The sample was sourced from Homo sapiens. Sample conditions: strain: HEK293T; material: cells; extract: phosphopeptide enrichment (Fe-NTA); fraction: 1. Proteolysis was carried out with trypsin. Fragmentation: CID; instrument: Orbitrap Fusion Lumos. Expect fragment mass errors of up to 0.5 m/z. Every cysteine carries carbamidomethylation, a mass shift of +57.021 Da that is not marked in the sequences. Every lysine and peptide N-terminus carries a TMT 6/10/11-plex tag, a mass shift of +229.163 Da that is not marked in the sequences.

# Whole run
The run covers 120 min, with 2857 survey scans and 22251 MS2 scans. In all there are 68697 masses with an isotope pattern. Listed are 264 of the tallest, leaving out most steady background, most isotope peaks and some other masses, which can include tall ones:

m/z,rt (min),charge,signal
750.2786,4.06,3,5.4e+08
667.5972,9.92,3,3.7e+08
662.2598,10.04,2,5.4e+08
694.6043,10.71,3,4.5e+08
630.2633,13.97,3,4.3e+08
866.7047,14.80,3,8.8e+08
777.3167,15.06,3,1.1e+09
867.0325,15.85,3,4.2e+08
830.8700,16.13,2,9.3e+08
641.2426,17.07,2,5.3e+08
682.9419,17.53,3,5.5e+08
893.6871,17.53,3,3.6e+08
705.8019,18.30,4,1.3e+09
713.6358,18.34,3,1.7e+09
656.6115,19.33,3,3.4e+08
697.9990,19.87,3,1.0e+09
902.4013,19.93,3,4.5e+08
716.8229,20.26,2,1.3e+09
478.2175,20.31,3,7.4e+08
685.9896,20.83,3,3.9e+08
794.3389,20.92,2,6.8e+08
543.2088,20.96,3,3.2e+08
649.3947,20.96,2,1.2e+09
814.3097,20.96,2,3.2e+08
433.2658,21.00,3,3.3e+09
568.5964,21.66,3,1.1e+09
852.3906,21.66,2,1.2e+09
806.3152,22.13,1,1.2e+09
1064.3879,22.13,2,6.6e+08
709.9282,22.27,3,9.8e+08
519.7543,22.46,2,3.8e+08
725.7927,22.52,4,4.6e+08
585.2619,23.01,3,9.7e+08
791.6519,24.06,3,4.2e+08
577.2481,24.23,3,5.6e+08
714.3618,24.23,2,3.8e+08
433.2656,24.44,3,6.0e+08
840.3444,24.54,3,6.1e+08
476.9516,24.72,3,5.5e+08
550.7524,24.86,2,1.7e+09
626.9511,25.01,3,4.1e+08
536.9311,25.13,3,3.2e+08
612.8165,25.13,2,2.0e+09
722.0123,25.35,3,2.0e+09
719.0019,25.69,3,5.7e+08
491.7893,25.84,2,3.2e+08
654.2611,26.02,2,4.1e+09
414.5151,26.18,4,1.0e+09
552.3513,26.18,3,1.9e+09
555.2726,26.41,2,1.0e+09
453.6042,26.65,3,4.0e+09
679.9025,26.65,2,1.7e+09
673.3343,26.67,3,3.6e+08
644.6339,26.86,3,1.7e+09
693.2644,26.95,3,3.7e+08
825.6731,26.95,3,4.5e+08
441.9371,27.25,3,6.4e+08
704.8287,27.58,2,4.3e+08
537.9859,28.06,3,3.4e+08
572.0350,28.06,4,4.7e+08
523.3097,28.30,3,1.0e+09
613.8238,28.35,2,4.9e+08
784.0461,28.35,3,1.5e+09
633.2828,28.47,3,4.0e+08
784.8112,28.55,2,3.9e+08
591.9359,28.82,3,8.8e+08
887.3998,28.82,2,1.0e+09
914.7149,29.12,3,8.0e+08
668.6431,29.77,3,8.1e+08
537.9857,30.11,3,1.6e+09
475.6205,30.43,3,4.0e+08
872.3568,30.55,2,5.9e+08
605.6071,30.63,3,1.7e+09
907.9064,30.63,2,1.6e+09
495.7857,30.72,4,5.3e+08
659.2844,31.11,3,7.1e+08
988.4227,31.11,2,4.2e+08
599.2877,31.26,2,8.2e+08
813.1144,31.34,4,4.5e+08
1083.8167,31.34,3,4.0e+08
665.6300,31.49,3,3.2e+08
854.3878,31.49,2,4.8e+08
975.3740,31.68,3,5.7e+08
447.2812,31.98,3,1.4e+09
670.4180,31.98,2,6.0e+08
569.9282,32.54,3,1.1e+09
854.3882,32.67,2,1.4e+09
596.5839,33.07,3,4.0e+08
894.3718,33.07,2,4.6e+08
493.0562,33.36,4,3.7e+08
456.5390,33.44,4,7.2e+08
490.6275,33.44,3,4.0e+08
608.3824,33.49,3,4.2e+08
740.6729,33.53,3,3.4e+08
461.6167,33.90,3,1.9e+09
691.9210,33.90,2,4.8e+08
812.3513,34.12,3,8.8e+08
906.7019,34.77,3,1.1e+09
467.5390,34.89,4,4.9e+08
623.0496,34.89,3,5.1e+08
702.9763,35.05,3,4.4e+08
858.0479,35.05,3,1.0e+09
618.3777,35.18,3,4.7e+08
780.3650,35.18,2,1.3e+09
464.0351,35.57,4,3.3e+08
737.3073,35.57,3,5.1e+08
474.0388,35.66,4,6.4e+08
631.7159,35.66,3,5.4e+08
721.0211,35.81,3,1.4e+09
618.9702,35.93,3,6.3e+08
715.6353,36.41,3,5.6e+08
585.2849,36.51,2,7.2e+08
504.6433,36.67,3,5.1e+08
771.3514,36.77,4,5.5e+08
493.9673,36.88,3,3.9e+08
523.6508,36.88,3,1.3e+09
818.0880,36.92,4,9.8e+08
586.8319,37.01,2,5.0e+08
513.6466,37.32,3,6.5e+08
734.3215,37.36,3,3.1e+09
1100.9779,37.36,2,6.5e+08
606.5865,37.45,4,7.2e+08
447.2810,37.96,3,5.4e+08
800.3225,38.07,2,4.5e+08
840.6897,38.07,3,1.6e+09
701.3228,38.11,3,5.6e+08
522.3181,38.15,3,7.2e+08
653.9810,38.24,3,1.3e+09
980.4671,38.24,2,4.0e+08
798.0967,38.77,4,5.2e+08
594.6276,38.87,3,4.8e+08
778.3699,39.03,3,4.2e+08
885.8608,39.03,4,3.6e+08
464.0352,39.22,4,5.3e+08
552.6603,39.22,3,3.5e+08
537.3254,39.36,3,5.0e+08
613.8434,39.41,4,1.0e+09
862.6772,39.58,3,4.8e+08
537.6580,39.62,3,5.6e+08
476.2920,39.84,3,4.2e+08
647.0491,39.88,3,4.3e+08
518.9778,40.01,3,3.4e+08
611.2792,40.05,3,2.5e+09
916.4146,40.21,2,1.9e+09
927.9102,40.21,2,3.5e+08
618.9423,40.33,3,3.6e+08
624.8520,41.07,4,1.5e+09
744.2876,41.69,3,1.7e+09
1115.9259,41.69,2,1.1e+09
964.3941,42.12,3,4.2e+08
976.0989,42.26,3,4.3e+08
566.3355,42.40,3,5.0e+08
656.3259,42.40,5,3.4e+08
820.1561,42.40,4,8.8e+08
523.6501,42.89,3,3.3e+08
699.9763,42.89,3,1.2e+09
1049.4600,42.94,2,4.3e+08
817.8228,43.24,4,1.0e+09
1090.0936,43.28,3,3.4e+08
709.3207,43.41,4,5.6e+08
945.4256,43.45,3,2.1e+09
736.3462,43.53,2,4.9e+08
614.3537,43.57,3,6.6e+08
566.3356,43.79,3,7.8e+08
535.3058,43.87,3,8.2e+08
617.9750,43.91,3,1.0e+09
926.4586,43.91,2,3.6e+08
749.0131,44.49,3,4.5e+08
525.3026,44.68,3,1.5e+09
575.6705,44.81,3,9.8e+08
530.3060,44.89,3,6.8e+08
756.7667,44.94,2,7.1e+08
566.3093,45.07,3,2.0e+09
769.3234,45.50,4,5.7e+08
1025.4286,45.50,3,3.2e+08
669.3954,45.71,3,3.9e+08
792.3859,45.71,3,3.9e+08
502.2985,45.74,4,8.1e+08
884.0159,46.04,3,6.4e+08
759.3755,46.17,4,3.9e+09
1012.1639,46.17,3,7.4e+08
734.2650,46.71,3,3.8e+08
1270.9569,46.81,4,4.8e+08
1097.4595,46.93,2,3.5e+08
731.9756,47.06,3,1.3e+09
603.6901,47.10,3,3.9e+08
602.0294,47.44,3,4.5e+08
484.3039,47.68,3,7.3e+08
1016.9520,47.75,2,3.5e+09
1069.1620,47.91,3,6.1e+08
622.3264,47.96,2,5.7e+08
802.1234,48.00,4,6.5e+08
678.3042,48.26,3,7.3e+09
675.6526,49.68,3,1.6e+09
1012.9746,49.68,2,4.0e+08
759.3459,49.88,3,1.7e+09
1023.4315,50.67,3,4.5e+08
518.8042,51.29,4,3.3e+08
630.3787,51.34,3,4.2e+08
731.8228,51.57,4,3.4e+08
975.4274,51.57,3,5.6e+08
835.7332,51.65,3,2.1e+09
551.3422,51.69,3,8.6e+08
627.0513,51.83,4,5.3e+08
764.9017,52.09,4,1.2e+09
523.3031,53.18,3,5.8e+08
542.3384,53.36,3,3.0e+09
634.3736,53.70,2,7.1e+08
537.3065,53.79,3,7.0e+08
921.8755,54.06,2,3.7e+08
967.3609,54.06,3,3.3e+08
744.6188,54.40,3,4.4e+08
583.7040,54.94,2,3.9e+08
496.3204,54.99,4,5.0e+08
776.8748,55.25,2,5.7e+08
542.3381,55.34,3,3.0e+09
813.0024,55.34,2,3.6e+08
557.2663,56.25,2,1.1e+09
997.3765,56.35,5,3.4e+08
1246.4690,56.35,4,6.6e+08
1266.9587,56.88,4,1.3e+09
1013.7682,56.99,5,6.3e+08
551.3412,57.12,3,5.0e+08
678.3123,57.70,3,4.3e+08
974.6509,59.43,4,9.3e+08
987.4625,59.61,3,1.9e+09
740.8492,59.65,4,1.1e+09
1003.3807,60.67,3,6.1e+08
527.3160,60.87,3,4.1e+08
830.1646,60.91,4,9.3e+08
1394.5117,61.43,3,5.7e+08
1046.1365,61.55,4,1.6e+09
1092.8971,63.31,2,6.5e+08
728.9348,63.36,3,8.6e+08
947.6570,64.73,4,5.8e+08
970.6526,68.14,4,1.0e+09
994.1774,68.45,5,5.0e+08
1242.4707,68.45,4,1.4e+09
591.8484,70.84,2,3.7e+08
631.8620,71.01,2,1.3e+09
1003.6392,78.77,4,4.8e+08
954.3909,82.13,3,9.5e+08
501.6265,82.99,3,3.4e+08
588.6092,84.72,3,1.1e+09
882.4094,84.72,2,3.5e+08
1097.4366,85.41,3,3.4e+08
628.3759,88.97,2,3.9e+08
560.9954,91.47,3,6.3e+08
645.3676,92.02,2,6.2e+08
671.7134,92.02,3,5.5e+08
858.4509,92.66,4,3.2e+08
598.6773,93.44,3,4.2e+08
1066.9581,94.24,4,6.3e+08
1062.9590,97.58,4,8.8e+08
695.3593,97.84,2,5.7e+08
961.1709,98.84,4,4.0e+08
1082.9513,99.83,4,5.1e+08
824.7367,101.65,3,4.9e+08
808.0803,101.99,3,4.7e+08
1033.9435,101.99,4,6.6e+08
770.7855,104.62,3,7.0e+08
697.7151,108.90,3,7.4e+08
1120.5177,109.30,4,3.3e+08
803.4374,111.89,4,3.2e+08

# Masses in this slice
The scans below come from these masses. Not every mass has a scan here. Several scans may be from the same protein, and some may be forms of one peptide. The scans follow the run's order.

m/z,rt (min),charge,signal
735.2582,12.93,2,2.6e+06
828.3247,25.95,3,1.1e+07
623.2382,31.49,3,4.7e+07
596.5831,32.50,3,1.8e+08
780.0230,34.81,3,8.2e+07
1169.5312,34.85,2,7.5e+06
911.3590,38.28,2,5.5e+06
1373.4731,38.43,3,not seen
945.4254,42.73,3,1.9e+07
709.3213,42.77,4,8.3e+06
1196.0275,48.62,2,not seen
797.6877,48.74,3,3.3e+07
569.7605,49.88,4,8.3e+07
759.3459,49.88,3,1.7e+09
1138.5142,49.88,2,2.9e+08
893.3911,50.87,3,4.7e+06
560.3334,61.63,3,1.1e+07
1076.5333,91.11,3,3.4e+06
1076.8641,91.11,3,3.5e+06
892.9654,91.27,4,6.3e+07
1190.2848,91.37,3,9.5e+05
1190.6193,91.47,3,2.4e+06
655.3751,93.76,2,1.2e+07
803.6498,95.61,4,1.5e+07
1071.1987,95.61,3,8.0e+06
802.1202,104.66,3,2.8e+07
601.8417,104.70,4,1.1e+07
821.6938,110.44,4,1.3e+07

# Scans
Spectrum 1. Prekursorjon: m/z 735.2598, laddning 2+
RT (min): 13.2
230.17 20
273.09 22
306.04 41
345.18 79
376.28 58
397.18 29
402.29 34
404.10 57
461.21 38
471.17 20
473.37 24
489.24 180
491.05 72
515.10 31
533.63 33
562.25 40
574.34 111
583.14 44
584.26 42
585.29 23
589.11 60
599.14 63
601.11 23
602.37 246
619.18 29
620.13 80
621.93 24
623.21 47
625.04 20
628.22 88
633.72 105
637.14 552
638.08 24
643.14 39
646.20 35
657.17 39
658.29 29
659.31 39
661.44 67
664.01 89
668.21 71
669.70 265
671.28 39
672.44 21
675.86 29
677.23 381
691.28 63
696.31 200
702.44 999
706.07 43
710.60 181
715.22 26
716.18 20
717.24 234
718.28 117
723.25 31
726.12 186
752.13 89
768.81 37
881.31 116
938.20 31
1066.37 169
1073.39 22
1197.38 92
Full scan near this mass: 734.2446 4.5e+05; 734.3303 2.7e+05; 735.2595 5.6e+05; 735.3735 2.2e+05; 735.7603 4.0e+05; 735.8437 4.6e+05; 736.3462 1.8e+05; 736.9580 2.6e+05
Best hit: S[+79.9663]PEEEGQMS[+79.9663]S (80%) / S[+79.9663]PEEEGQMSS[+79.9663] (15%)
Explained peaks for the leading candidate: 273.09 (y2) | 306.04 (y3-H3PO4) | 397.18 (b1) | 404.10 (y3) | 491.05 (y5-H3PO4) | 515.10 (y4-NH3) | 589.11 (y5) | 620.13 (y6-H3PO4) | 623.21 (b3) | 726.12 (p-H2O 2+) | 752.13 (b4) | 881.31 (b5) | 938.20 (b6) | 1066.37 (b7) | 1073.39 (y9) | 1197.38 (b8)

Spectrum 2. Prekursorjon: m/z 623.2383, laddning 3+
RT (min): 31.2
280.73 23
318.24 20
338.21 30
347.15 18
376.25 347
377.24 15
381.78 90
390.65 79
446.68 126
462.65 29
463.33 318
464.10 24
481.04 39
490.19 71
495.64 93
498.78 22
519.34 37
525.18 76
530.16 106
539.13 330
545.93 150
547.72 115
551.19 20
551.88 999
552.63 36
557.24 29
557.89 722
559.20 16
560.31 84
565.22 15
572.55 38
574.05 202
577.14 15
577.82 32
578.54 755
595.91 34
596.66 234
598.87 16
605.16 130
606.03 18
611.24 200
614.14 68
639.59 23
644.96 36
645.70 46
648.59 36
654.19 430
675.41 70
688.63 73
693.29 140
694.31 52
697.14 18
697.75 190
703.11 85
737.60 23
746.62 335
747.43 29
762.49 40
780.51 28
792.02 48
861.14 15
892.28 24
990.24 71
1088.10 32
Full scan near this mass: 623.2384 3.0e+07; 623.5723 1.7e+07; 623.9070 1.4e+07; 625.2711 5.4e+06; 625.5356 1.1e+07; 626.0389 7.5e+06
Best hit: S[+79.9663]LS[+79.9663]DS[+79.9663]ESDDSK (95%)
Explained peaks: 376.25 (y1) | 377.24 (y1 13C) | 381.78 (y5-H2O 2+) | 390.65 (y5 2+) | 446.68 (y6-NH3 2+ or y6-H2O 2+) | 463.33 (y2) | 495.64 (b6-H3PO4 2+) | 530.16 (y7-NH3 2+ or y7-H2O 2+) | 539.13 (y7 2+ or b7-H3PO4 2+) | 547.72 (y8-H3PO4 2+) | 560.31 (y3-H2O) | 578.54 (y3) | 596.66 (b8-H3PO4 2+ or y8 2+) | 645.70 (b8 2+) | 654.19 (b9-H3PO4 2+) | 675.41 (y4-H2O) | 693.29 (y4) | 697.75 (b10-H3PO4 2+) | 703.11 (b9 2+) | 746.62 (b10 2+) | 780.51 (y5) | 990.24 (b6-H3PO4)

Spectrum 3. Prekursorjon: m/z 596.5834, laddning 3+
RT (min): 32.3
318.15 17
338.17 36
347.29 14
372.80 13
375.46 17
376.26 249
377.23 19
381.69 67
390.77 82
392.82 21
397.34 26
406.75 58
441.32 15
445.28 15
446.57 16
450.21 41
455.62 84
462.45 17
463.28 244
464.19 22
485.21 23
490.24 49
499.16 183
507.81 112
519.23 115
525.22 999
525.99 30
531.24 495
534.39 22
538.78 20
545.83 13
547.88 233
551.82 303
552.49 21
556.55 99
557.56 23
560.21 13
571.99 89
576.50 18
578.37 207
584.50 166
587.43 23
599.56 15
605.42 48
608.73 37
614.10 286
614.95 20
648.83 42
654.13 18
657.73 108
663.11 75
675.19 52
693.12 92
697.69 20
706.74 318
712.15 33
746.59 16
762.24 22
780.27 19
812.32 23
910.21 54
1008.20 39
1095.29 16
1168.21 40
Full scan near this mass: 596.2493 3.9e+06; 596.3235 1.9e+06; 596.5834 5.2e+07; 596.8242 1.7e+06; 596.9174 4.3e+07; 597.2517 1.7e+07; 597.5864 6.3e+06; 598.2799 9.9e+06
Relative to scan 2, this peptide measures about 79.96 Da lighter. The peaks in common include scan 2's y1, y2, y3, y4 and y5 2+. Moved by the same mass, divided by the ion's charge: scan 2's b9 2+ to 663.11, b10 2+ to 706.74.
Best hit: S[+79.9663]LSDS[+79.9663]ESDDSK (55%) / SLS[+79.9663]DS[+79.9663]ESDDSK (35%)
Explained peaks for the leading candidate: 376.26 (y1) | 377.23 (y1 13C) | 381.69 (y5-H2O 2+) | 390.77 (y5 2+) | 397.34 (b1) | 455.62 (b6-H3PO4 2+ or y6 2+) | 463.28 (y2) | 464.19 (y2 13C) | 499.16 (b7-H3PO4 2+ or b3-H3PO4) | 538.78 (y7 2+) | 556.55 (b8-H3PO4 2+) | 578.37 (y3) | 614.10 (b9-H3PO4 2+ or b4-H3PO4) | 657.73 (b10-H3PO4 2+) | 663.11 (b9 2+) | 693.12 (y4) | 697.69 (b10-H2O 2+) | 706.74 (b10 2+) | 712.15 (b4) | 910.21 (b6-H3PO4) | 1008.20 (b6)

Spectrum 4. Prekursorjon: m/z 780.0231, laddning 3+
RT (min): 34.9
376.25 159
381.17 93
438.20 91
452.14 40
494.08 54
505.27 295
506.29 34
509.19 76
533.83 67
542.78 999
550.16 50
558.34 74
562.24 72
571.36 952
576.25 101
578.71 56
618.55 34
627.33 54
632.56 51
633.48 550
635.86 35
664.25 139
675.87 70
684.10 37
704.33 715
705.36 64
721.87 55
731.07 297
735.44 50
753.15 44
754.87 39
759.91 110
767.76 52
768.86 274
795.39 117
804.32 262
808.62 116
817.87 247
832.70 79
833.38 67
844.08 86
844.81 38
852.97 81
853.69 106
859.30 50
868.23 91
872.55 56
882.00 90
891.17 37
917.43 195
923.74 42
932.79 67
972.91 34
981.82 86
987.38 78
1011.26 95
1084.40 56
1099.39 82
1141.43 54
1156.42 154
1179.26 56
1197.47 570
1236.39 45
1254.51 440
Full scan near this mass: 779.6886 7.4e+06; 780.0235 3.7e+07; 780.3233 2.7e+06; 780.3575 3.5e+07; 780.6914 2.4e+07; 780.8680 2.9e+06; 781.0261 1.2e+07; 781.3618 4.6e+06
Best hit: GAAEGS[+79.9663]GGDGEGPPGEAGAEK (99%)
Explained peaks: 376.25 (y1) | 505.27 (y2) | 506.29 (y2 13C) | 542.78 (y9 2+) | 550.16 (b11-H3PO4 2+) | 571.36 (y10 2+) | 576.25 (y3) | 578.71 (b12-H3PO4 2+) | 633.48 (y4) | 635.86 (y11 2+) | 664.25 (y12 2+) | 675.87 (b14-H3PO4 2+) | 704.33 (y5) | 705.36 (y5 13C) | 721.87 (y13 2+) | 768.86 (b16-H3PO4 2+) | 804.32 (b17-H3PO4 2+) | 817.87 (b16 2+) | 833.38 (y6) | 868.23 (b19-H3PO4 2+ or a8) | 882.00 (b18 2+ or y17-H2O 2+) | 917.43 (b19 2+) | 932.79 (b20-H3PO4 2+) | 981.82 (b20 2+ or y19-H2O 2+) | 987.38 (y8) | 1011.26 (b9) | 1084.40 (y9) | 1099.39 (b11-H3PO4) | 1141.43 (y10) | 1156.42 (b12-H3PO4) | 1197.47 (b11) | 1236.39 (b12-H2O) | 1254.51 (b12)

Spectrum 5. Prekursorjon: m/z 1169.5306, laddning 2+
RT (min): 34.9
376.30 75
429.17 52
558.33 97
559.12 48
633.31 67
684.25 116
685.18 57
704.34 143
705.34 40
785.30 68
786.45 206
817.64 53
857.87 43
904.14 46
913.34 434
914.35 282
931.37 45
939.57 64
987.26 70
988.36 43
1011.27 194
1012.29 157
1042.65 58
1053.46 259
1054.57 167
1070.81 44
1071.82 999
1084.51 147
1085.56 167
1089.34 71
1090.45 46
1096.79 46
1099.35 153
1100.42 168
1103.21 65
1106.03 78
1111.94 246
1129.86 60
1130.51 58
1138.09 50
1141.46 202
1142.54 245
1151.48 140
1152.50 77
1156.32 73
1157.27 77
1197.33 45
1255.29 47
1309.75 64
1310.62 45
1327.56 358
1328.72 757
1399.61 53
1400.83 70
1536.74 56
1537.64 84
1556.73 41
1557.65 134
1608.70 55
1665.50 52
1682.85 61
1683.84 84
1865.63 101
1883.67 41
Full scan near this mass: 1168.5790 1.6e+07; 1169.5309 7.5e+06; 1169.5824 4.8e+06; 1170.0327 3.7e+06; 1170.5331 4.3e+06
Same neutral mass as scan 4, in a different charge state and at about the same time. Shared peaks include scan 4's b9, b11, y1, y4, y5, y9 and y10.
Best hit: GAAEGS[+79.9663]GGDGEGPPGEAGAEK (99%)
Explained peaks: 376.30 (y1) | 429.17 (b3) | 558.33 (b4) | 633.31 (y4) | 684.25 (b6-H3PO4) | 685.18 (b6-H3PO4 13C) | 704.34 (y5) | 705.34 (y5 13C) | 913.34 (b9-H3PO4) | 914.35 (b9-H3PO4 13C) | 1011.27 (b9) | 1012.29 (b9 13C) | 1084.51 (y9) | 1099.35 (b11-H3PO4) | 1141.46 (y10) | 1156.32 (b12-H3PO4) | 1197.33 (b11) | 1327.56 (y12) | 1536.74 (b16-H3PO4) | 1556.73 (y15) | 1682.85 (y17-H3PO4)

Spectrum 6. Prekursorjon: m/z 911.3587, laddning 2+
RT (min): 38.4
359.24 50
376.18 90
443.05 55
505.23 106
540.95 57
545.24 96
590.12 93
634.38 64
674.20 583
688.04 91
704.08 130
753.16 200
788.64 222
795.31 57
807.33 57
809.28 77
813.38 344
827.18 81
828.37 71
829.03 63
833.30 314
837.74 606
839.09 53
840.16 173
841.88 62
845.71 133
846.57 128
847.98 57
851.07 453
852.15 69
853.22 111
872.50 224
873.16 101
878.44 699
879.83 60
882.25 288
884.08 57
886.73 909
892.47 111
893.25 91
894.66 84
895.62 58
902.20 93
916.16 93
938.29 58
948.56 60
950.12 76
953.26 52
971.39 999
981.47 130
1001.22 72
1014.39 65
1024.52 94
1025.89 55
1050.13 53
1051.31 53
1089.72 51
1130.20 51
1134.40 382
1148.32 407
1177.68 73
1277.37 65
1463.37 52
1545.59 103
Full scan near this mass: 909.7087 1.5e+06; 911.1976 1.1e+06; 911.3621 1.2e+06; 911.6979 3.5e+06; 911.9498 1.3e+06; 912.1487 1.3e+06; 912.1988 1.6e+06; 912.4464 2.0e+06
Best hit: EGEEPTVYS[+79.9663]DEEE (95%)
Explained peaks: 359.24 (b1) | 545.24 (b3) | 590.12 (y5-H3PO4) | 674.20 (b4) | 688.04 (y5) | 753.16 (y6-H3PO4) | 851.07 (y6) | 902.20 (p-H2O 2+) | 950.12 (y7) | 953.26 (y8-H3PO4) | 971.39 (b7) | 1051.31 (y8) | 1134.40 (b8) | 1148.32 (y9) | 1277.37 (y10) | 1463.37 (y12) | 1545.59 (b11)

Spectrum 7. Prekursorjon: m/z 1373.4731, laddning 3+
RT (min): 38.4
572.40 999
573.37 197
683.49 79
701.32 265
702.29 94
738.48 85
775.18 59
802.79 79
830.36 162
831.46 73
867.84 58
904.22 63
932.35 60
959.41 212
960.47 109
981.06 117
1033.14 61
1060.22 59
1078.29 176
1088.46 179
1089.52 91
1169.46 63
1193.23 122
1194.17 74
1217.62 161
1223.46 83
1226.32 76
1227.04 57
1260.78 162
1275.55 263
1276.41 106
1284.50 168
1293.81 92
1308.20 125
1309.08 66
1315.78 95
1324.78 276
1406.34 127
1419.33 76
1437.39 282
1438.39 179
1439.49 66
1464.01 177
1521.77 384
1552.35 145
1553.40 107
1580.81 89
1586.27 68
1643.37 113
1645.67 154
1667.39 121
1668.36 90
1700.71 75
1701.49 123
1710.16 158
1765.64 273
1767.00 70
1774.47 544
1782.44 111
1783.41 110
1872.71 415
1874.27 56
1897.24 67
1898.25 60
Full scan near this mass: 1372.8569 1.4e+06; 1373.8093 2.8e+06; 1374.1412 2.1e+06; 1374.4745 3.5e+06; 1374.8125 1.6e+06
Best hit: not identified

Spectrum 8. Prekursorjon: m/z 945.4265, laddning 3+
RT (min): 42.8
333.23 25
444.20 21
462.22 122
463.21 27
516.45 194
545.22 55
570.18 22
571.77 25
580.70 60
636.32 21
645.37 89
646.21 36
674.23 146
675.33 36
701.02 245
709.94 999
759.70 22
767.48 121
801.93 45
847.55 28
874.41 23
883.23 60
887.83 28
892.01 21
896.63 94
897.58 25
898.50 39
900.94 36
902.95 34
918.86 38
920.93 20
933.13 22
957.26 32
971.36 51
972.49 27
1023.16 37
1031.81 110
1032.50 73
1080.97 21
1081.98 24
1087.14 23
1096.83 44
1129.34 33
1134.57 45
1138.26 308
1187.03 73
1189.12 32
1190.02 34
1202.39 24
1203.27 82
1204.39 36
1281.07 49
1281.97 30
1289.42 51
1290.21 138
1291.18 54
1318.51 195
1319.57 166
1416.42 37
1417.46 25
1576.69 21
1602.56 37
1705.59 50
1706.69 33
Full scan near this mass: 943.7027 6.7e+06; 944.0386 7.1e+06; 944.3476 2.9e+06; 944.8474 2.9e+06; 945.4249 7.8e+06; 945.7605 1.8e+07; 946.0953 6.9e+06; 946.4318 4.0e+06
Relative to scan 6, this peptide measures about 1012.55 Da heavier. Shared peaks include scan 6's b3, b4, b7 and b8.
Best hit: EGEEPTVYS[+79.9663]DEEEPKDESAR (99%)
Explained peaks: 333.23 (y3) | 444.20 (y4-H2O) | 462.22 (y4) | 463.21 (y4 13C) | 516.45 (y7 2+) | 545.22 (b3) | 580.70 (y8 2+) | 645.37 (y9 2+) | 674.23 (b4) | 675.33 (b4 13C) | 701.02 (y10-H2O 2+) | 709.94 (y10 2+) | 767.48 (y11 2+) | 801.93 (y12-H3PO4 2+) | 933.13 (y14-H3PO4 2+) | 971.36 (b7) | 972.49 (b7 13C) | 1031.81 (y16-H3PO4 2+ or y7) | 1134.57 (b8) | 1138.26 (b16-H3PO4 2+) | 1187.03 (b16 2+) | 1202.39 (b17-H3PO4 2+) | 1318.51 (b10-H3PO4) | 1319.57 (b10-H3PO4 13C) | 1416.42 (b10) | 1417.46 (b10 13C) | 1576.69 (b12-H3PO4) | 1602.56 (y12-H3PO4) | 1705.59 (b13-H3PO4) | 1706.69 (b13-H3PO4 13C)

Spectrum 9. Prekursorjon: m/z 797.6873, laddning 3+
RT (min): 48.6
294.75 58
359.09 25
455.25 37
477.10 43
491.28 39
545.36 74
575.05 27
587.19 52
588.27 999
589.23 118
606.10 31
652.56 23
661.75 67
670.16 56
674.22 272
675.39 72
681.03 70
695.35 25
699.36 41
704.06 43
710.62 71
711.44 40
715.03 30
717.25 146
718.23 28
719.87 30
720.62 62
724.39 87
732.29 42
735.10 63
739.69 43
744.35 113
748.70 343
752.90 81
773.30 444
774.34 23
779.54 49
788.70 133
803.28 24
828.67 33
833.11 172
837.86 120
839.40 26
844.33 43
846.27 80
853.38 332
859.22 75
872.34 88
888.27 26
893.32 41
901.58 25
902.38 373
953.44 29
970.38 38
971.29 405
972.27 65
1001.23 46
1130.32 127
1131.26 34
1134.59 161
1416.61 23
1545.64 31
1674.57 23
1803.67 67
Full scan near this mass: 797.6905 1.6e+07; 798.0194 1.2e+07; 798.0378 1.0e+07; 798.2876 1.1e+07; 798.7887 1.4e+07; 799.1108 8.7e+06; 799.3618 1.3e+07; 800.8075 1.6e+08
Compared with scan 8, the neutral mass is about 443.22 Da lighter. Shared peaks include scan 8's b3, b4, b7, b8 and b10. Shifted by that mass, divided by the ion's charge: scan 8's y7 2+ to 294.75 (y3 2+ here).
Best hit: EGEEPTVYS[+79.9663]DEEEPKD (99%)
Explained peaks: 294.75 (y3 2+) | 359.09 (b1) | 491.28 (y2) | 545.36 (b3) | 588.27 (y3) | 589.23 (y3 13C) | 661.75 (y9-H3PO4 2+) | 674.22 (b4) | 675.39 (b4 13C) | 699.36 (y4-H2O) | 710.62 (y9 2+) | 717.25 (y4) | 718.23 (y4 13C) | 724.39 (b11-H3PO4 2+) | 773.30 (b11 2+) | 788.70 (b12-H3PO4 2+) | 837.86 (b12 2+) | 844.33 (a6) | 846.27 (y5) | 853.38 (b13-H3PO4 2+) | 859.22 (y12 2+) | 872.34 (b6) | 893.32 (b13-H2O 2+) | 902.38 (b13 2+) | 953.44 (b7-H2O) | 971.29 (b7) | 972.27 (b7 13C) | 1134.59 (b8) | 1416.61 (b10) | 1545.64 (b11) | 1674.57 (b12) | 1803.67 (b13)

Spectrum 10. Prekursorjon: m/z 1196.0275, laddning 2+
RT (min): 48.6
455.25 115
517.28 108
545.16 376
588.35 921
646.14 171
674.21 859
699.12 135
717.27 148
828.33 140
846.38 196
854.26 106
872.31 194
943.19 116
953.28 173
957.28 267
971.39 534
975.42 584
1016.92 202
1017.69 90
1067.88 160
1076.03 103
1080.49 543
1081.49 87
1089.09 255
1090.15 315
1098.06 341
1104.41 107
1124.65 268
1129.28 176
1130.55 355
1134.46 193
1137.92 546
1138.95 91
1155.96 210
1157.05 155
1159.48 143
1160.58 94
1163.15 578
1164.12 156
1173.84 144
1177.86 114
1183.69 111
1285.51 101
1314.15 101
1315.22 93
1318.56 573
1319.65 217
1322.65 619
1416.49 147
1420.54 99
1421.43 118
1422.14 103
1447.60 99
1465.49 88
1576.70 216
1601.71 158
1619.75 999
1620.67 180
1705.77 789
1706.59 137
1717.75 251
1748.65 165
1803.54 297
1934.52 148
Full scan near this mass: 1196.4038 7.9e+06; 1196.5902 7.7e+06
Same neutral mass as scan 9, in a different charge state and at about the same time. Recurring here: scan 9's b6, b7, b8, b10, b13, y3, y4 and y5.
Best hit: EGEEPTVYS[+79.9663]DEEEPKD (99%)
Explained peaks: 517.28 (a3) | 545.16 (b3) | 588.35 (y3) | 646.14 (a4) | 674.21 (b4) | 717.27 (y4) | 828.33 (y5-H2O) | 846.38 (y5) | 854.26 (b6-H2O) | 872.31 (b6) | 971.39 (b7) | 975.42 (y6) | 1016.92 (y15 2+) | 1080.49 (b15-H3PO4 2+) | 1134.46 (b8) | 1159.48 (y8-H3PO4) | 1160.58 (y8-H3PO4 13C) | 1318.56 (b10-H3PO4) | 1319.65 (b10-H3PO4 13C) | 1322.65 (y9-H3PO4) | 1416.49 (b10) | 1420.54 (y9) | 1421.43 (y10-H3PO4) | 1447.60 (b11-H3PO4) | 1576.70 (b12-H3PO4) | 1619.75 (y12-H3PO4) | 1705.77 (b13-H3PO4) | 1706.59 (b13-H3PO4 13C) | 1717.75 (y12) | 1748.65 (y13-H3PO4) | 1803.54 (b13)

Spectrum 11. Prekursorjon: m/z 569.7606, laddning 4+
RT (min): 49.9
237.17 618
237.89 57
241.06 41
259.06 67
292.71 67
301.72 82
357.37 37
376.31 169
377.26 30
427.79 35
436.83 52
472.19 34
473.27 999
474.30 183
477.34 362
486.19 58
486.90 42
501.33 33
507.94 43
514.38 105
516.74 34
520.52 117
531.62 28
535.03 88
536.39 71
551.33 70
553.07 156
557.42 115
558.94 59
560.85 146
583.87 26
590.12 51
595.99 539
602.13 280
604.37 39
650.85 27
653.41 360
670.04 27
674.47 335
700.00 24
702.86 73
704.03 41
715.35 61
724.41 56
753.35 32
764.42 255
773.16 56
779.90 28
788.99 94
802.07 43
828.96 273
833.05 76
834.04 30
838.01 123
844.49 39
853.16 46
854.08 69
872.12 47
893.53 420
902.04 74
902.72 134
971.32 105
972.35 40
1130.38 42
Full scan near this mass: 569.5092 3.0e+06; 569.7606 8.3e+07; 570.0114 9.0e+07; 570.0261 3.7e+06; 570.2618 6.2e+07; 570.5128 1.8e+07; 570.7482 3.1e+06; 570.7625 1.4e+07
Compared with scan 9, the neutral mass is about 115.03 Da lighter. The peaks in common include that scan's b4, b7, b12 2+ and b13 2+. Moved by the same mass, divided by the ion's charge: scan 9's y2 to 376.31 (y1 here), y3 to 473.27 (y2 here), y3 2+ to 237.17 (y2 2+ here), y9 2+ to 653.41 (y8 2+ here), y12 2+ to 802.07 (y11 2+ here).
Best hit: EGEEPTVYS[+79.9663]DEEEPK (85%) / EGEEPTVY[+79.9663]SDEEEPK (10%)
Explained peaks for the leading candidate: 237.17 (y2 2+) | 301.72 (y3 2+) | 376.31 (y1) | 377.26 (y1 13C) | 473.27 (y2) | 474.30 (y2 13C) | 477.34 (b7-H2O 2+) | 486.19 (b7 2+) | 602.13 (y3 or b9-H3PO4 2+) | 604.37 (y8-H3PO4 2+) | 653.41 (y8 2+) | 674.47 (b4) | 702.86 (y9 2+) | 724.41 (b11-H3PO4 2+) | 764.42 (b11-H2O 2+) | 788.99 (b12-H3PO4 2+) | 802.07 (y11 2+) | 828.96 (b12-H2O 2+) | 838.01 (b12 2+) | 893.53 (b13-H2O 2+) | 902.04 (b14-H3PO4 2+) | 902.72 (b13 2+) | 971.32 (b7) | 972.35 (b7 13C)

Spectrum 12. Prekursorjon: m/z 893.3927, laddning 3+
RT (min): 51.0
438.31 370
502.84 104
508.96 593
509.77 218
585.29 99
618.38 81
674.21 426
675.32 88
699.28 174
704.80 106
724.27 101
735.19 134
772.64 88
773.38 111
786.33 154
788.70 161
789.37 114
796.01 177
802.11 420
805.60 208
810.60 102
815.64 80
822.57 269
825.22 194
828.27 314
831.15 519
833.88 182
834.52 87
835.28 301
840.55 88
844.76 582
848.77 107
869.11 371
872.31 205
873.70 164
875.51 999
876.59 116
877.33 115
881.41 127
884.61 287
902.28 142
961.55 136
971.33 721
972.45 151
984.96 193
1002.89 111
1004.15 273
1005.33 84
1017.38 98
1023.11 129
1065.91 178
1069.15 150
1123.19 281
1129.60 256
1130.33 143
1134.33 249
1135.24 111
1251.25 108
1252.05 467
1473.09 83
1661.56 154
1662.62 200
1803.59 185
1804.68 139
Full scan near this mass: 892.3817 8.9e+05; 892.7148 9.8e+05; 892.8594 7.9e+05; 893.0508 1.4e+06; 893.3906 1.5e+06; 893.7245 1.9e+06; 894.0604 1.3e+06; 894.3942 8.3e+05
Relative to scan 8, the neutral mass is about 156.10 Da lighter. Recurring here: that scan's b4, b7 and b8. Shifted by that mass, divided by the ion's charge: scan 8's y7 2+ to 438.31 (y6 2+ here), y8 2+ to 502.84 (y7 2+ here).
Best hit: EGEEPTVYS[+79.9663]DEEEPKDESA (85%)
Explained peaks: 438.31 (y6 2+) | 502.84 (y7 2+) | 674.21 (b4) | 675.32 (b4 13C) | 724.27 (b11-H3PO4 2+ or y11-H3PO4 2+) | 772.64 (y11 2+) | 773.38 (b11 2+) | 788.70 (b12-H3PO4 2+) | 872.31 (b6) | 875.51 (y6) | 876.59 (y6 13C) | 902.28 (b13 2+ or b14-H3PO4 2+) | 971.33 (b7) | 972.45 (b7 13C) | 1002.89 (y15 2+) | 1129.60 (b15 2+) | 1134.33 (b8) | 1135.24 (b8 13C) | 1252.05 (b17 2+) | 1803.59 (b13) | 1804.68 (b13 13C)

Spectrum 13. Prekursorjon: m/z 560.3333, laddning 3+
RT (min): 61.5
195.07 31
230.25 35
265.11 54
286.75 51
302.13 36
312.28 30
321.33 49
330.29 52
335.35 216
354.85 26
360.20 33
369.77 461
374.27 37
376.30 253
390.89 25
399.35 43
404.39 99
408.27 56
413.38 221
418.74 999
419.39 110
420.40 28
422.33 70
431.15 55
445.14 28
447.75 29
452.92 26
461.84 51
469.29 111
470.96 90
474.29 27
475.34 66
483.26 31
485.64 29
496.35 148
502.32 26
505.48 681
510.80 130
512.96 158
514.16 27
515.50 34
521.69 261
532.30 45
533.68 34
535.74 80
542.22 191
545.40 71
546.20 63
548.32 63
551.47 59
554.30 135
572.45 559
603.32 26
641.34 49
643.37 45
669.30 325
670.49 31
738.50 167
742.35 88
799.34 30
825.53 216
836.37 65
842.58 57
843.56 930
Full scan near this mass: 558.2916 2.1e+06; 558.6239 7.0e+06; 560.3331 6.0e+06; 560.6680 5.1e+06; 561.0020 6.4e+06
Best hit: none found

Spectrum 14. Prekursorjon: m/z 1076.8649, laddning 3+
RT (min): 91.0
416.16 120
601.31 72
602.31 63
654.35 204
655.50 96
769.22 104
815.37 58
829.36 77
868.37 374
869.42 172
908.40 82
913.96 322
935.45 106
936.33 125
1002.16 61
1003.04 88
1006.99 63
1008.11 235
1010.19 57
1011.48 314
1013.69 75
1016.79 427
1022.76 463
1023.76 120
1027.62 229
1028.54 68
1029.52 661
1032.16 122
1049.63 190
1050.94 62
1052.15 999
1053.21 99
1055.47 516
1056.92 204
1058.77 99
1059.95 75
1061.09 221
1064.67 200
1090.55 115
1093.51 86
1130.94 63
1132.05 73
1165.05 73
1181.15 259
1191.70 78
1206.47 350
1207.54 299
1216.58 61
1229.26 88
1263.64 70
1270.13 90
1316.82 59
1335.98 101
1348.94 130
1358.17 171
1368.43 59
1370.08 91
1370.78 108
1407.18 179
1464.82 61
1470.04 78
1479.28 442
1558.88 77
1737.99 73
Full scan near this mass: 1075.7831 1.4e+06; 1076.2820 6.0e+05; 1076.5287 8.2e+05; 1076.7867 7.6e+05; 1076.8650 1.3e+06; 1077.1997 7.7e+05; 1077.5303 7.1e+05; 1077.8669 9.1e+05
Best hit: WPQGAVPQLPPSAPATSEM[+15.9949]TTT[+79.9663]PERPR as its M+1 isotope (45%) / WPQGAVPQLPPSAPATS[+79.9663]EM[+15.9949]TTTPERPR as its M+1 isotope (15%) / WPQGAVPQLPPSAPATSEM[+15.9949]TT[+79.9663]TPERPR as its M+1 isotope (10%) / WPQGAVPQLPPSAPATSEM[+15.9949]T[+79.9663]TTPERPR as its M+1 isotope (5%)
Explained peaks for the leading candidate: 416.16 (b1) | 654.35 (y5) | 655.50 (y5 13C) | 769.22 (b5) | 868.37 (b6) | 869.42 (b6 13C) | 936.33 (y7) | 1011.48 (y18 2+) | 1013.69 (b18-H2O 2+) | 1022.76 (b18 2+) | 1093.51 (b8) | 1206.47 (b9) | 1207.54 (b9 13C) | 1216.58 (y23-H3PO4 2+) | 1335.98 (b23 2+) | 1358.17 (y25 2+) | 1558.88 (b13)

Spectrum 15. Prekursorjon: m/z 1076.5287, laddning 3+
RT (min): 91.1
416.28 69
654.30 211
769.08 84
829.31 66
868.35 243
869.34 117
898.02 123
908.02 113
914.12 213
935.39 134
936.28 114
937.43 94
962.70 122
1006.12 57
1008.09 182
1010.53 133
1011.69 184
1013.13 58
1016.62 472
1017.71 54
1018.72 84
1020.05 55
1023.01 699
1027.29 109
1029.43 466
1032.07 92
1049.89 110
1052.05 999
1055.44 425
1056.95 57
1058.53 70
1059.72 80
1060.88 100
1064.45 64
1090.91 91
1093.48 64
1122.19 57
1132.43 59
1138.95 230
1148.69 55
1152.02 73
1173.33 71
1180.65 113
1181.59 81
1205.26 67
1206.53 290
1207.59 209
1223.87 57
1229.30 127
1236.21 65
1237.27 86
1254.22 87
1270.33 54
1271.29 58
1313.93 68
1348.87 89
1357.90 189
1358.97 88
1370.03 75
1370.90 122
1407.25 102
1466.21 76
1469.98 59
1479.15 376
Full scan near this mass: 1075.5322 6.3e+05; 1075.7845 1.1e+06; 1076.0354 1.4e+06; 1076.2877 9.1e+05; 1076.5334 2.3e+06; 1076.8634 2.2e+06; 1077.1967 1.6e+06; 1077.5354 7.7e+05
Best hit: WPQGAVPQLPPSAPATSEM[+15.9949]TTT[+79.9663]PERPR (50%) / WPQGAVPQLPPSAPATS[+79.9663]EM[+15.9949]TTTPERPR (15%) / WPQGAVPQLPPS[+79.9663]APATSEM[+15.9949]TTTPERPR (10%) / WPQGAVPQLPPSAPATSEM[+15.9949]TT[+79.9663]TPERPR (10%)
Explained peaks for the leading candidate: 416.28 (b1) | 654.30 (y5) | 868.35 (b6) | 869.34 (b6 13C) | 962.70 (y17 2+ or y18-H3PO4 2+) | 1011.69 (y18 2+) | 1023.01 (b18 2+) | 1093.48 (b8) | 1180.65 (y21 2+) | 1206.53 (b9) | 1207.59 (b9 13C) | 1357.90 (y25 2+ or y26-H3PO4 2+) | 1479.15 (b25 2+)

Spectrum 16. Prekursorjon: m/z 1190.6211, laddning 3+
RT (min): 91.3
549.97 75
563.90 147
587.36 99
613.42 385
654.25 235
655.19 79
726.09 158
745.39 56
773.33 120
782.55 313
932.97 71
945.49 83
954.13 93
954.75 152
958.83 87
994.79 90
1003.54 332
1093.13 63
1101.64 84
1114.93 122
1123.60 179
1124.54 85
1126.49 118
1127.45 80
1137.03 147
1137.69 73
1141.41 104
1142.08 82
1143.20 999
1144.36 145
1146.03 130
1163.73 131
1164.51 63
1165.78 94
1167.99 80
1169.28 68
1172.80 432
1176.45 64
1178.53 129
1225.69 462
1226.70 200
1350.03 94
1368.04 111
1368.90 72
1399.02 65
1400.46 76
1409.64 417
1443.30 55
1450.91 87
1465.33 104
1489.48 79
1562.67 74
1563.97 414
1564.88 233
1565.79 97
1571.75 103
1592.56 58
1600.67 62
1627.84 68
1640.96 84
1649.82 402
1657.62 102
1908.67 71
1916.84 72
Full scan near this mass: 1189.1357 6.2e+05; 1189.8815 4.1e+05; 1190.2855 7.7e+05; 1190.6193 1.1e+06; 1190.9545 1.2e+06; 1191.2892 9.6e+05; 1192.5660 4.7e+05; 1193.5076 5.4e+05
Best hit: KWPQGAVPQLPPSAPATSEMTTT[+79.9663]PERPR as its M+1 isotope (60%) / KWPQGAVPQLPPSAPATS[+79.9663]EMTTTPERPR as its M+1 isotope (20%) / KWPQGAVPQLPPSAPATSEMT[+79.9663]TTPERPR as its M+1 isotope (5%) / KWPQGAVPQLPPSAPATSEMTT[+79.9663]TPERPR as its M+1 isotope (5%)
Explained peaks for the leading candidate: 563.90 (b6 2+) | 587.36 (b1) | 613.42 (b7 2+) | 654.25 (y5) | 655.19 (y5 13C) | 726.09 (b9 2+) | 745.39 (a2) | 773.33 (b2) | 932.97 (y26 3+) | 954.75 (y17 2+ or y18-H3PO4 2+) | 958.83 (b14 2+) | 1003.54 (y18 2+) | 1093.13 (b17 2+) | 1114.93 (y20-H2O 2+) | 1126.49 (b6) | 1127.45 (b6 13C) | 1137.03 (b18 2+) | 1172.80 (y21 2+) | 1225.69 (b7) | 1226.70 (b7 13C) | 1350.03 (y25 2+) | 1368.04 (b22 2+) | 1399.02 (y26 2+) | 1409.64 (b23-H3PO4 2+) | 1450.91 (b9) | 1563.97 (b10) | 1564.88 (b10 13C) | 1571.75 (b25 2+) | 1600.67 (b26-H3PO4 2+) | 1649.82 (b26 2+) | 1908.67 (y17)

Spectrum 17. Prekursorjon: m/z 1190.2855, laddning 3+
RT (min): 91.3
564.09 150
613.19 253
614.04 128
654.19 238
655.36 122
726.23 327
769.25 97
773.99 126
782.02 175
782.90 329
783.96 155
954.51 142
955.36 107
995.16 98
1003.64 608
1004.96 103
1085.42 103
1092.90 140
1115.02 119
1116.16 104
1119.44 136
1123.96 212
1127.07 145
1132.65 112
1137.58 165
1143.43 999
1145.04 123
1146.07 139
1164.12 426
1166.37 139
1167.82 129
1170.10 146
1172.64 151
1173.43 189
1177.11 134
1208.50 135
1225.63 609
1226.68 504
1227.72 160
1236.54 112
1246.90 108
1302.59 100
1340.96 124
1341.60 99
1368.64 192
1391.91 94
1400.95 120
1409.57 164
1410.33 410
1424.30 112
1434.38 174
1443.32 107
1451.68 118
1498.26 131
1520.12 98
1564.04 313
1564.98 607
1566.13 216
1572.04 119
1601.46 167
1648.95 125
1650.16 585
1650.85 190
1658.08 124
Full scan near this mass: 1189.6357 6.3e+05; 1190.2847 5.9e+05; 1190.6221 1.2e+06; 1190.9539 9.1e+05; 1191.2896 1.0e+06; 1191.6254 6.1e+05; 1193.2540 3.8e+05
Best hit: KWPQGAVPQLPPSAPATSEMTTT[+79.9663]PERPR (50%) / KWPQGAVPQLPPSAPATS[+79.9663]EMTTTPERPR (15%) / KWPQGAVPQLPPSAPATSEMT[+79.9663]TTPERPR (5%) / KWPQGAVPQLPPSAPATSEMTT[+79.9663]TPERPR (5%)
Explained peaks for the leading candidate: 564.09 (b6 2+) | 654.19 (y5) | 655.36 (y5 13C) | 726.23 (b9 2+) | 782.90 (b10 2+) | 1003.64 (y18 2+) | 1092.90 (b17 2+) | 1123.96 (y20 2+) | 1172.64 (y21 2+) | 1208.50 (y23-H3PO4 2+ or b7-NH3) | 1225.63 (b7) | 1226.68 (b7 13C) | 1564.04 (b10) | 1648.95 (b27-H3PO4 2+)

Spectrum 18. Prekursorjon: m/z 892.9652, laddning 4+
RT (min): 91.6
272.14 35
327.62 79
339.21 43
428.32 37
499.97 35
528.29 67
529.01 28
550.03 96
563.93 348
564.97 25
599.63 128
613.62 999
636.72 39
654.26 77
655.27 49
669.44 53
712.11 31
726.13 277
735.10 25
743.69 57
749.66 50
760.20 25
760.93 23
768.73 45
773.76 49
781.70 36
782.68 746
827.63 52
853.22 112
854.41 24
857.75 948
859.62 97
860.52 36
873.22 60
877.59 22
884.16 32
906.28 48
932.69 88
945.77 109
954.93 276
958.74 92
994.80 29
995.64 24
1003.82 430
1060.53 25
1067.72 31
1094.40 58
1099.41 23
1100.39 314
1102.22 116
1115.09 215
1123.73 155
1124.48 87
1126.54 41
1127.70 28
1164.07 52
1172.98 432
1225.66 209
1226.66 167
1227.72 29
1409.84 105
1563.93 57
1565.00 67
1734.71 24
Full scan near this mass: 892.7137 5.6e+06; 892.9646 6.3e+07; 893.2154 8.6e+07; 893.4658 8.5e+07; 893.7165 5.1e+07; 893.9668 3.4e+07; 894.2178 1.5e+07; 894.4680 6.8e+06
Best hit: KWPQGAVPQLPPSAPATSEMTTT[+79.9663]PERPR (35%) / KWPQGAVPQLPPSAPATS[+79.9663]EMTTTPERPR (30%) / KWPQGAVPQLPPSAPAT[+79.9663]SEMTTTPERPR (10%) / KWPQGAVPQLPPSAPATSEMTT[+79.9663]TPERPR (10%)
Explained peaks for the leading candidate: 272.14 (y2) | 327.62 (y5 2+) | 428.32 (y3) | 499.97 (b4 2+) | 528.29 (b5 2+) | 563.93 (b6 2+) | 613.62 (b7 2+) | 654.26 (y5) | 669.44 (y18 3+) | 726.13 (b9 2+) | 782.68 (b10 2+ or y22-H3PO4 3+) | 827.63 (y14 2+) | 857.75 (y24 3+ or y16-H3PO4 2+) | 932.69 (y26 3+) | 954.93 (y17 2+) | 958.74 (b14 2+) | 1003.82 (y18 2+) | 1100.39 (b26 3+) | 1115.09 (y20-H2O 2+) | 1123.73 (y21-H3PO4 2+ or y20 2+) | 1126.54 (b6) | 1127.70 (b6 13C) | 1172.98 (y21 2+) | 1225.66 (b7) | 1226.66 (b7 13C) | 1563.93 (b10) | 1565.00 (b10 13C)

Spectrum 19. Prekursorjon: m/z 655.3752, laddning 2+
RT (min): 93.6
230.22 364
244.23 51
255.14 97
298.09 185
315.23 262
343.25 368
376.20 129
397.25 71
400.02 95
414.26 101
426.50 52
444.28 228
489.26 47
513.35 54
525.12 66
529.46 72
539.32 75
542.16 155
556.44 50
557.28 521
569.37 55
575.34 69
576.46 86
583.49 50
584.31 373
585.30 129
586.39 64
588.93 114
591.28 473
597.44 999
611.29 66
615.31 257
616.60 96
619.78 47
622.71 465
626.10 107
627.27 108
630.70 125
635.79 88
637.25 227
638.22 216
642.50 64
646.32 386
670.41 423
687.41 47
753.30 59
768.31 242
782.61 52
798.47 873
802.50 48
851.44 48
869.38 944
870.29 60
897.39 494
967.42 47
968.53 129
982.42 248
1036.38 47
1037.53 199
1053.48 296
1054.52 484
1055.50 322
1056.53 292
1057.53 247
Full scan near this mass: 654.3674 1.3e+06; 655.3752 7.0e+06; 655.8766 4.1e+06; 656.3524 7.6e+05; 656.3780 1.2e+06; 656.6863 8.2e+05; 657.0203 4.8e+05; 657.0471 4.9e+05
Best hit: LTLLQVAS[+79.9663]R (99%)
Explained peaks: 244.23 (y2-H3PO4) | 315.23 (a1 or y3-H3PO4) | 343.25 (b1) | 414.26 (y4-H3PO4) | 444.28 (b2) | 529.46 (a3) | 539.32 (b3-H2O) | 542.16 (y5-H3PO4) | 557.28 (b3) | 642.50 (a4) | 646.32 (p-H2O 2+) | 670.41 (b4) | 753.30 (y6) | 768.31 (y7-H3PO4) | 798.47 (b5) | 869.38 (y8-H3PO4) | 870.29 (y8-H3PO4 13C) | 967.42 (y8) | 968.53 (b7) | 1037.53 (b8-H3PO4)

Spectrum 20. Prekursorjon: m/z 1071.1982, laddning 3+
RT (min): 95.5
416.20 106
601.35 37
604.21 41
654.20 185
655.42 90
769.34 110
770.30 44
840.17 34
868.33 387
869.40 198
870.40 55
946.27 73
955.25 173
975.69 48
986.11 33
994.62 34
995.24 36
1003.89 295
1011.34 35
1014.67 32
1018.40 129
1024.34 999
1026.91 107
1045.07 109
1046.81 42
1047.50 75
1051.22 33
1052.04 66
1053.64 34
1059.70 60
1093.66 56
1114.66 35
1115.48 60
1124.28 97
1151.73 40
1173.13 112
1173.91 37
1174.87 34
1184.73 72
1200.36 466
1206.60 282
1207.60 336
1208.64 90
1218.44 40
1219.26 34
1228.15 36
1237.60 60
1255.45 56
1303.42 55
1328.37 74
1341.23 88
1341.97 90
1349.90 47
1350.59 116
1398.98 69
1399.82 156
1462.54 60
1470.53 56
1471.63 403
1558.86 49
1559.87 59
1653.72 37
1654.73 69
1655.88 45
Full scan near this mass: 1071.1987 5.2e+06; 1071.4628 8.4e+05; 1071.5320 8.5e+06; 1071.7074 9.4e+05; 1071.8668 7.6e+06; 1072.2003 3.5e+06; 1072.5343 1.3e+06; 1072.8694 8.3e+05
Best hit: WPQGAVPQLPPSAPATSEMTTT[+79.9663]PERPR (55%) / WPQGAVPQLPPSAPATS[+79.9663]EMTTTPERPR (15%) / WPQGAVPQLPPSAPATSEMT[+79.9663]TTPERPR (10%) / WPQGAVPQLPPSAPATSEMTT[+79.9663]TPERPR (10%)
Explained peaks for the leading candidate: 416.20 (b1) | 654.20 (y5) | 769.34 (b5) | 770.30 (b5 13C) | 868.33 (b6) | 869.40 (b6 13C) | 955.25 (y17 2+) | 1003.89 (y18 2+) | 1093.66 (b8) | 1124.28 (y20 2+) | 1206.60 (b9) | 1341.23 (y25-H2O 2+) | 1350.59 (y25 2+) | 1558.86 (b13) | 1559.87 (b13 13C) | 1653.72 (y14) | 1655.88 (b14)

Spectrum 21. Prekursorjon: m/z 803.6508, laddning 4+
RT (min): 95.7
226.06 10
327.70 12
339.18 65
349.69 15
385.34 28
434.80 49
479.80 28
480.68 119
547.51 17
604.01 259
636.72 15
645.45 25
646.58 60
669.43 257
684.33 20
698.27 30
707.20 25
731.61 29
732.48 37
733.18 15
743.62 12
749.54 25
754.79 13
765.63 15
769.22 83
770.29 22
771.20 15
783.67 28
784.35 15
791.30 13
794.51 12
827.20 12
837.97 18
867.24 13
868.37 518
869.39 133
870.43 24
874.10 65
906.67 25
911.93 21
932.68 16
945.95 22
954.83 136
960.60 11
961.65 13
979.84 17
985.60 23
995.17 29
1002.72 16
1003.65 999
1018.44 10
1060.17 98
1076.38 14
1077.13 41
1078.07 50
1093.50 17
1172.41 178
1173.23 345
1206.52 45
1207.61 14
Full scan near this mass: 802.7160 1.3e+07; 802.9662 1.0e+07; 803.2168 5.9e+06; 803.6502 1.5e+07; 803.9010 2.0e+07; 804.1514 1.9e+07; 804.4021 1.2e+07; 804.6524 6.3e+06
Best hit: WPQGAVPQLPPSAPATSEMTTT[+79.9663]PERPR (40%) / WPQGAVPQLPPSAPATS[+79.9663]EMTTTPERPR (20%) / WPQGAVPQLPPS[+79.9663]APATSEMTTTPERPR (10%) / WPQGAVPQLPPSAPATSEMTT[+79.9663]TPERPR (10%)
Explained peaks for the leading candidate: 604.01 (b9 2+) | 669.43 (y18 3+) | 698.27 (b4) | 707.20 (y19 3+) | 769.22 (b5) | 770.29 (b5 13C) | 868.37 (b6) | 869.39 (b6 13C) | 906.67 (y16 2+) | 945.95 (y17-H2O 2+) | 954.83 (y17 2+) | 1003.65 (y18 2+) | 1060.17 (y19 2+) | 1172.41 (y21 2+) | 1206.52 (b9) | 1207.61 (b9 13C)

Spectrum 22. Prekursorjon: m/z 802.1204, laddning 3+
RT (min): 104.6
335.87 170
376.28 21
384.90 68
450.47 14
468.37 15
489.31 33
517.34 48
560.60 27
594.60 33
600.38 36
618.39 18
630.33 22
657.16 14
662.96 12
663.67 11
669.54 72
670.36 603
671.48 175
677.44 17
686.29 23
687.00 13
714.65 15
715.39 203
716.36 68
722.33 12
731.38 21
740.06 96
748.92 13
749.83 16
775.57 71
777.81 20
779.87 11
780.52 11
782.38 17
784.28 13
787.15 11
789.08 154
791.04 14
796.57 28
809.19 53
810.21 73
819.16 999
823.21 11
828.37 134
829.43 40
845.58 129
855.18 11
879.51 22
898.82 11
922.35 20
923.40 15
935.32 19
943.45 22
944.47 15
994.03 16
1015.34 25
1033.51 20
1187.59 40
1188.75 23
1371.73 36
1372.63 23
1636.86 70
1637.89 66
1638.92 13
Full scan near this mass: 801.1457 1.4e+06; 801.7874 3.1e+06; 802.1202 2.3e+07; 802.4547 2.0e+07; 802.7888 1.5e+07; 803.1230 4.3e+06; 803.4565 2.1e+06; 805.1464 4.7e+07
Best hit: KT[+79.9663]PPAPSPFDLPELK (99%)
Explained peaks: 335.87 (b2-H3PO4 2+) | 376.28 (y1) | 489.31 (y2) | 560.60 (b7-H3PO4 2+) | 594.60 (y8 2+) | 670.36 (b2-H3PO4) | 671.48 (b2-H3PO4 13C) | 686.29 (y10 2+) | 715.39 (y4) | 716.36 (y4 13C) | 731.38 (b9 2+) | 740.06 (b10-H3PO4 2+) | 789.08 (b10 2+) | 796.57 (b11-H3PO4 2+) | 819.16 (y13 2+) | 828.37 (y5) | 829.43 (y5 13C) | 845.58 (b11 2+) | 943.45 (y6) | 1033.51 (b5) | 1187.59 (y8) | 1188.75 (y8 13C) | 1371.73 (y10) | 1372.63 (y10 13C) | 1636.86 (y13) | 1637.89 (y13 13C)

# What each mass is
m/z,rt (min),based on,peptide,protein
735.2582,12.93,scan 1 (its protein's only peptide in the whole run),S[+79.9663]PEEEGQMS[+79.9663]S (site uncertain),SRSF8 (rests on one peptide)
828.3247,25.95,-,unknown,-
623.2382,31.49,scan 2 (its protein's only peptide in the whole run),S[+79.9663]LS[+79.9663]DS[+79.9663]ESDDSK,CBX3 (rests on one peptide)
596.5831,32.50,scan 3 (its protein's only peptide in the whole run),S[+79.9663]LSDS[+79.9663]ESDDSK (site uncertain),CBX3 (rests on one peptide)
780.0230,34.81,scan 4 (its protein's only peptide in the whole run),GAAEGS[+79.9663]GGDGEGPPGEAGAEK,HOXD11 (rests on one peptide)
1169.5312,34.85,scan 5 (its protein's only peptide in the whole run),GAAEGS[+79.9663]GGDGEGPPGEAGAEK,HOXD11 (rests on one peptide)
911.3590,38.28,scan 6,EGEEPTVYS[+79.9663]DEEE,PGRMC1
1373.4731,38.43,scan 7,unknown,-
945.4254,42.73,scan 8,EGEEPTVYS[+79.9663]DEEEPKDESAR,PGRMC1
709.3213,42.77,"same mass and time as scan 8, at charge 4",EGEEPTVYS[+79.9663]DEEEPKDESAR,PGRMC1
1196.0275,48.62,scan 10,EGEEPTVYS[+79.9663]DEEEPKD,PGRMC1
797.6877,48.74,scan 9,EGEEPTVYS[+79.9663]DEEEPKD,PGRMC1
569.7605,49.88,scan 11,EGEEPTVYS[+79.9663]DEEEPK (site uncertain),PGRMC1
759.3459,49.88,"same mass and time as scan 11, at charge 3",EGEEPTVYS[+79.9663]DEEEPK (site uncertain),PGRMC1
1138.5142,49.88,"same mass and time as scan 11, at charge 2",EGEEPTVYS[+79.9663]DEEEPK (site uncertain),PGRMC1
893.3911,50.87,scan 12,EGEEPTVYS[+79.9663]DEEEPKDESA,PGRMC1
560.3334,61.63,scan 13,unknown,-
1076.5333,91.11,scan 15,WPQGAVPQLPPSAPATSEM[+15.9949]TTT[+79.9663]PERPR (site uncertain),CAD
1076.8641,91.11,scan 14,WPQGAVPQLPPSAPATSEM[+15.9949]TTT[+79.9663]PERPR as its M+1 isotope (only a guess),"CAD, if the peptide is right"
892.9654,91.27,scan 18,KWPQGAVPQLPPSAPATSEMTTT[+79.9663]PERPR (site uncertain),CAD
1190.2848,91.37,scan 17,KWPQGAVPQLPPSAPATSEMTTT[+79.9663]PERPR (only a guess),"CAD, if the peptide is right"
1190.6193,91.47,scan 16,KWPQGAVPQLPPSAPATSEMTTT[+79.9663]PERPR as its M+1 isotope (site uncertain),CAD
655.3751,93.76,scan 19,LTLLQVAS[+79.9663]R,KIF4A
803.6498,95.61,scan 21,WPQGAVPQLPPSAPATSEMTTT[+79.9663]PERPR (only a guess),"CAD, if the peptide is right"
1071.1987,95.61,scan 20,WPQGAVPQLPPSAPATSEMTTT[+79.9663]PERPR (site uncertain),CAD
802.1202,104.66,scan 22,KT[+79.9663]PPAPSPFDLPELK,KIF4A
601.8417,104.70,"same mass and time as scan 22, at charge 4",KT[+79.9663]PPAPSPFDLPELK,KIF4A
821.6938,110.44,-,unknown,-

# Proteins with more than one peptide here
- Scans 6, 8, 9, 10, 11 and 12: 5 peptides of Membrane-associated progesterone receptor component 1 (PGRMC1, O00264). These scans cover residues 173-192 of its 195 residues.
- Scans 15, 16, 18 and 20: 2 peptides of Multifunctional protein CAD (CAD, P27708). These scans cover residues 1811-1838 of its 2225 residues. Scans 14, 17 and 21 may belong here too.
- Scans 19 and 22: 2 peptides of Chromosome-associated kinesin KIF4A (KIF4A, O95239). These scans cover residues 994-1002 and 1180-1194 of its 1232 residues.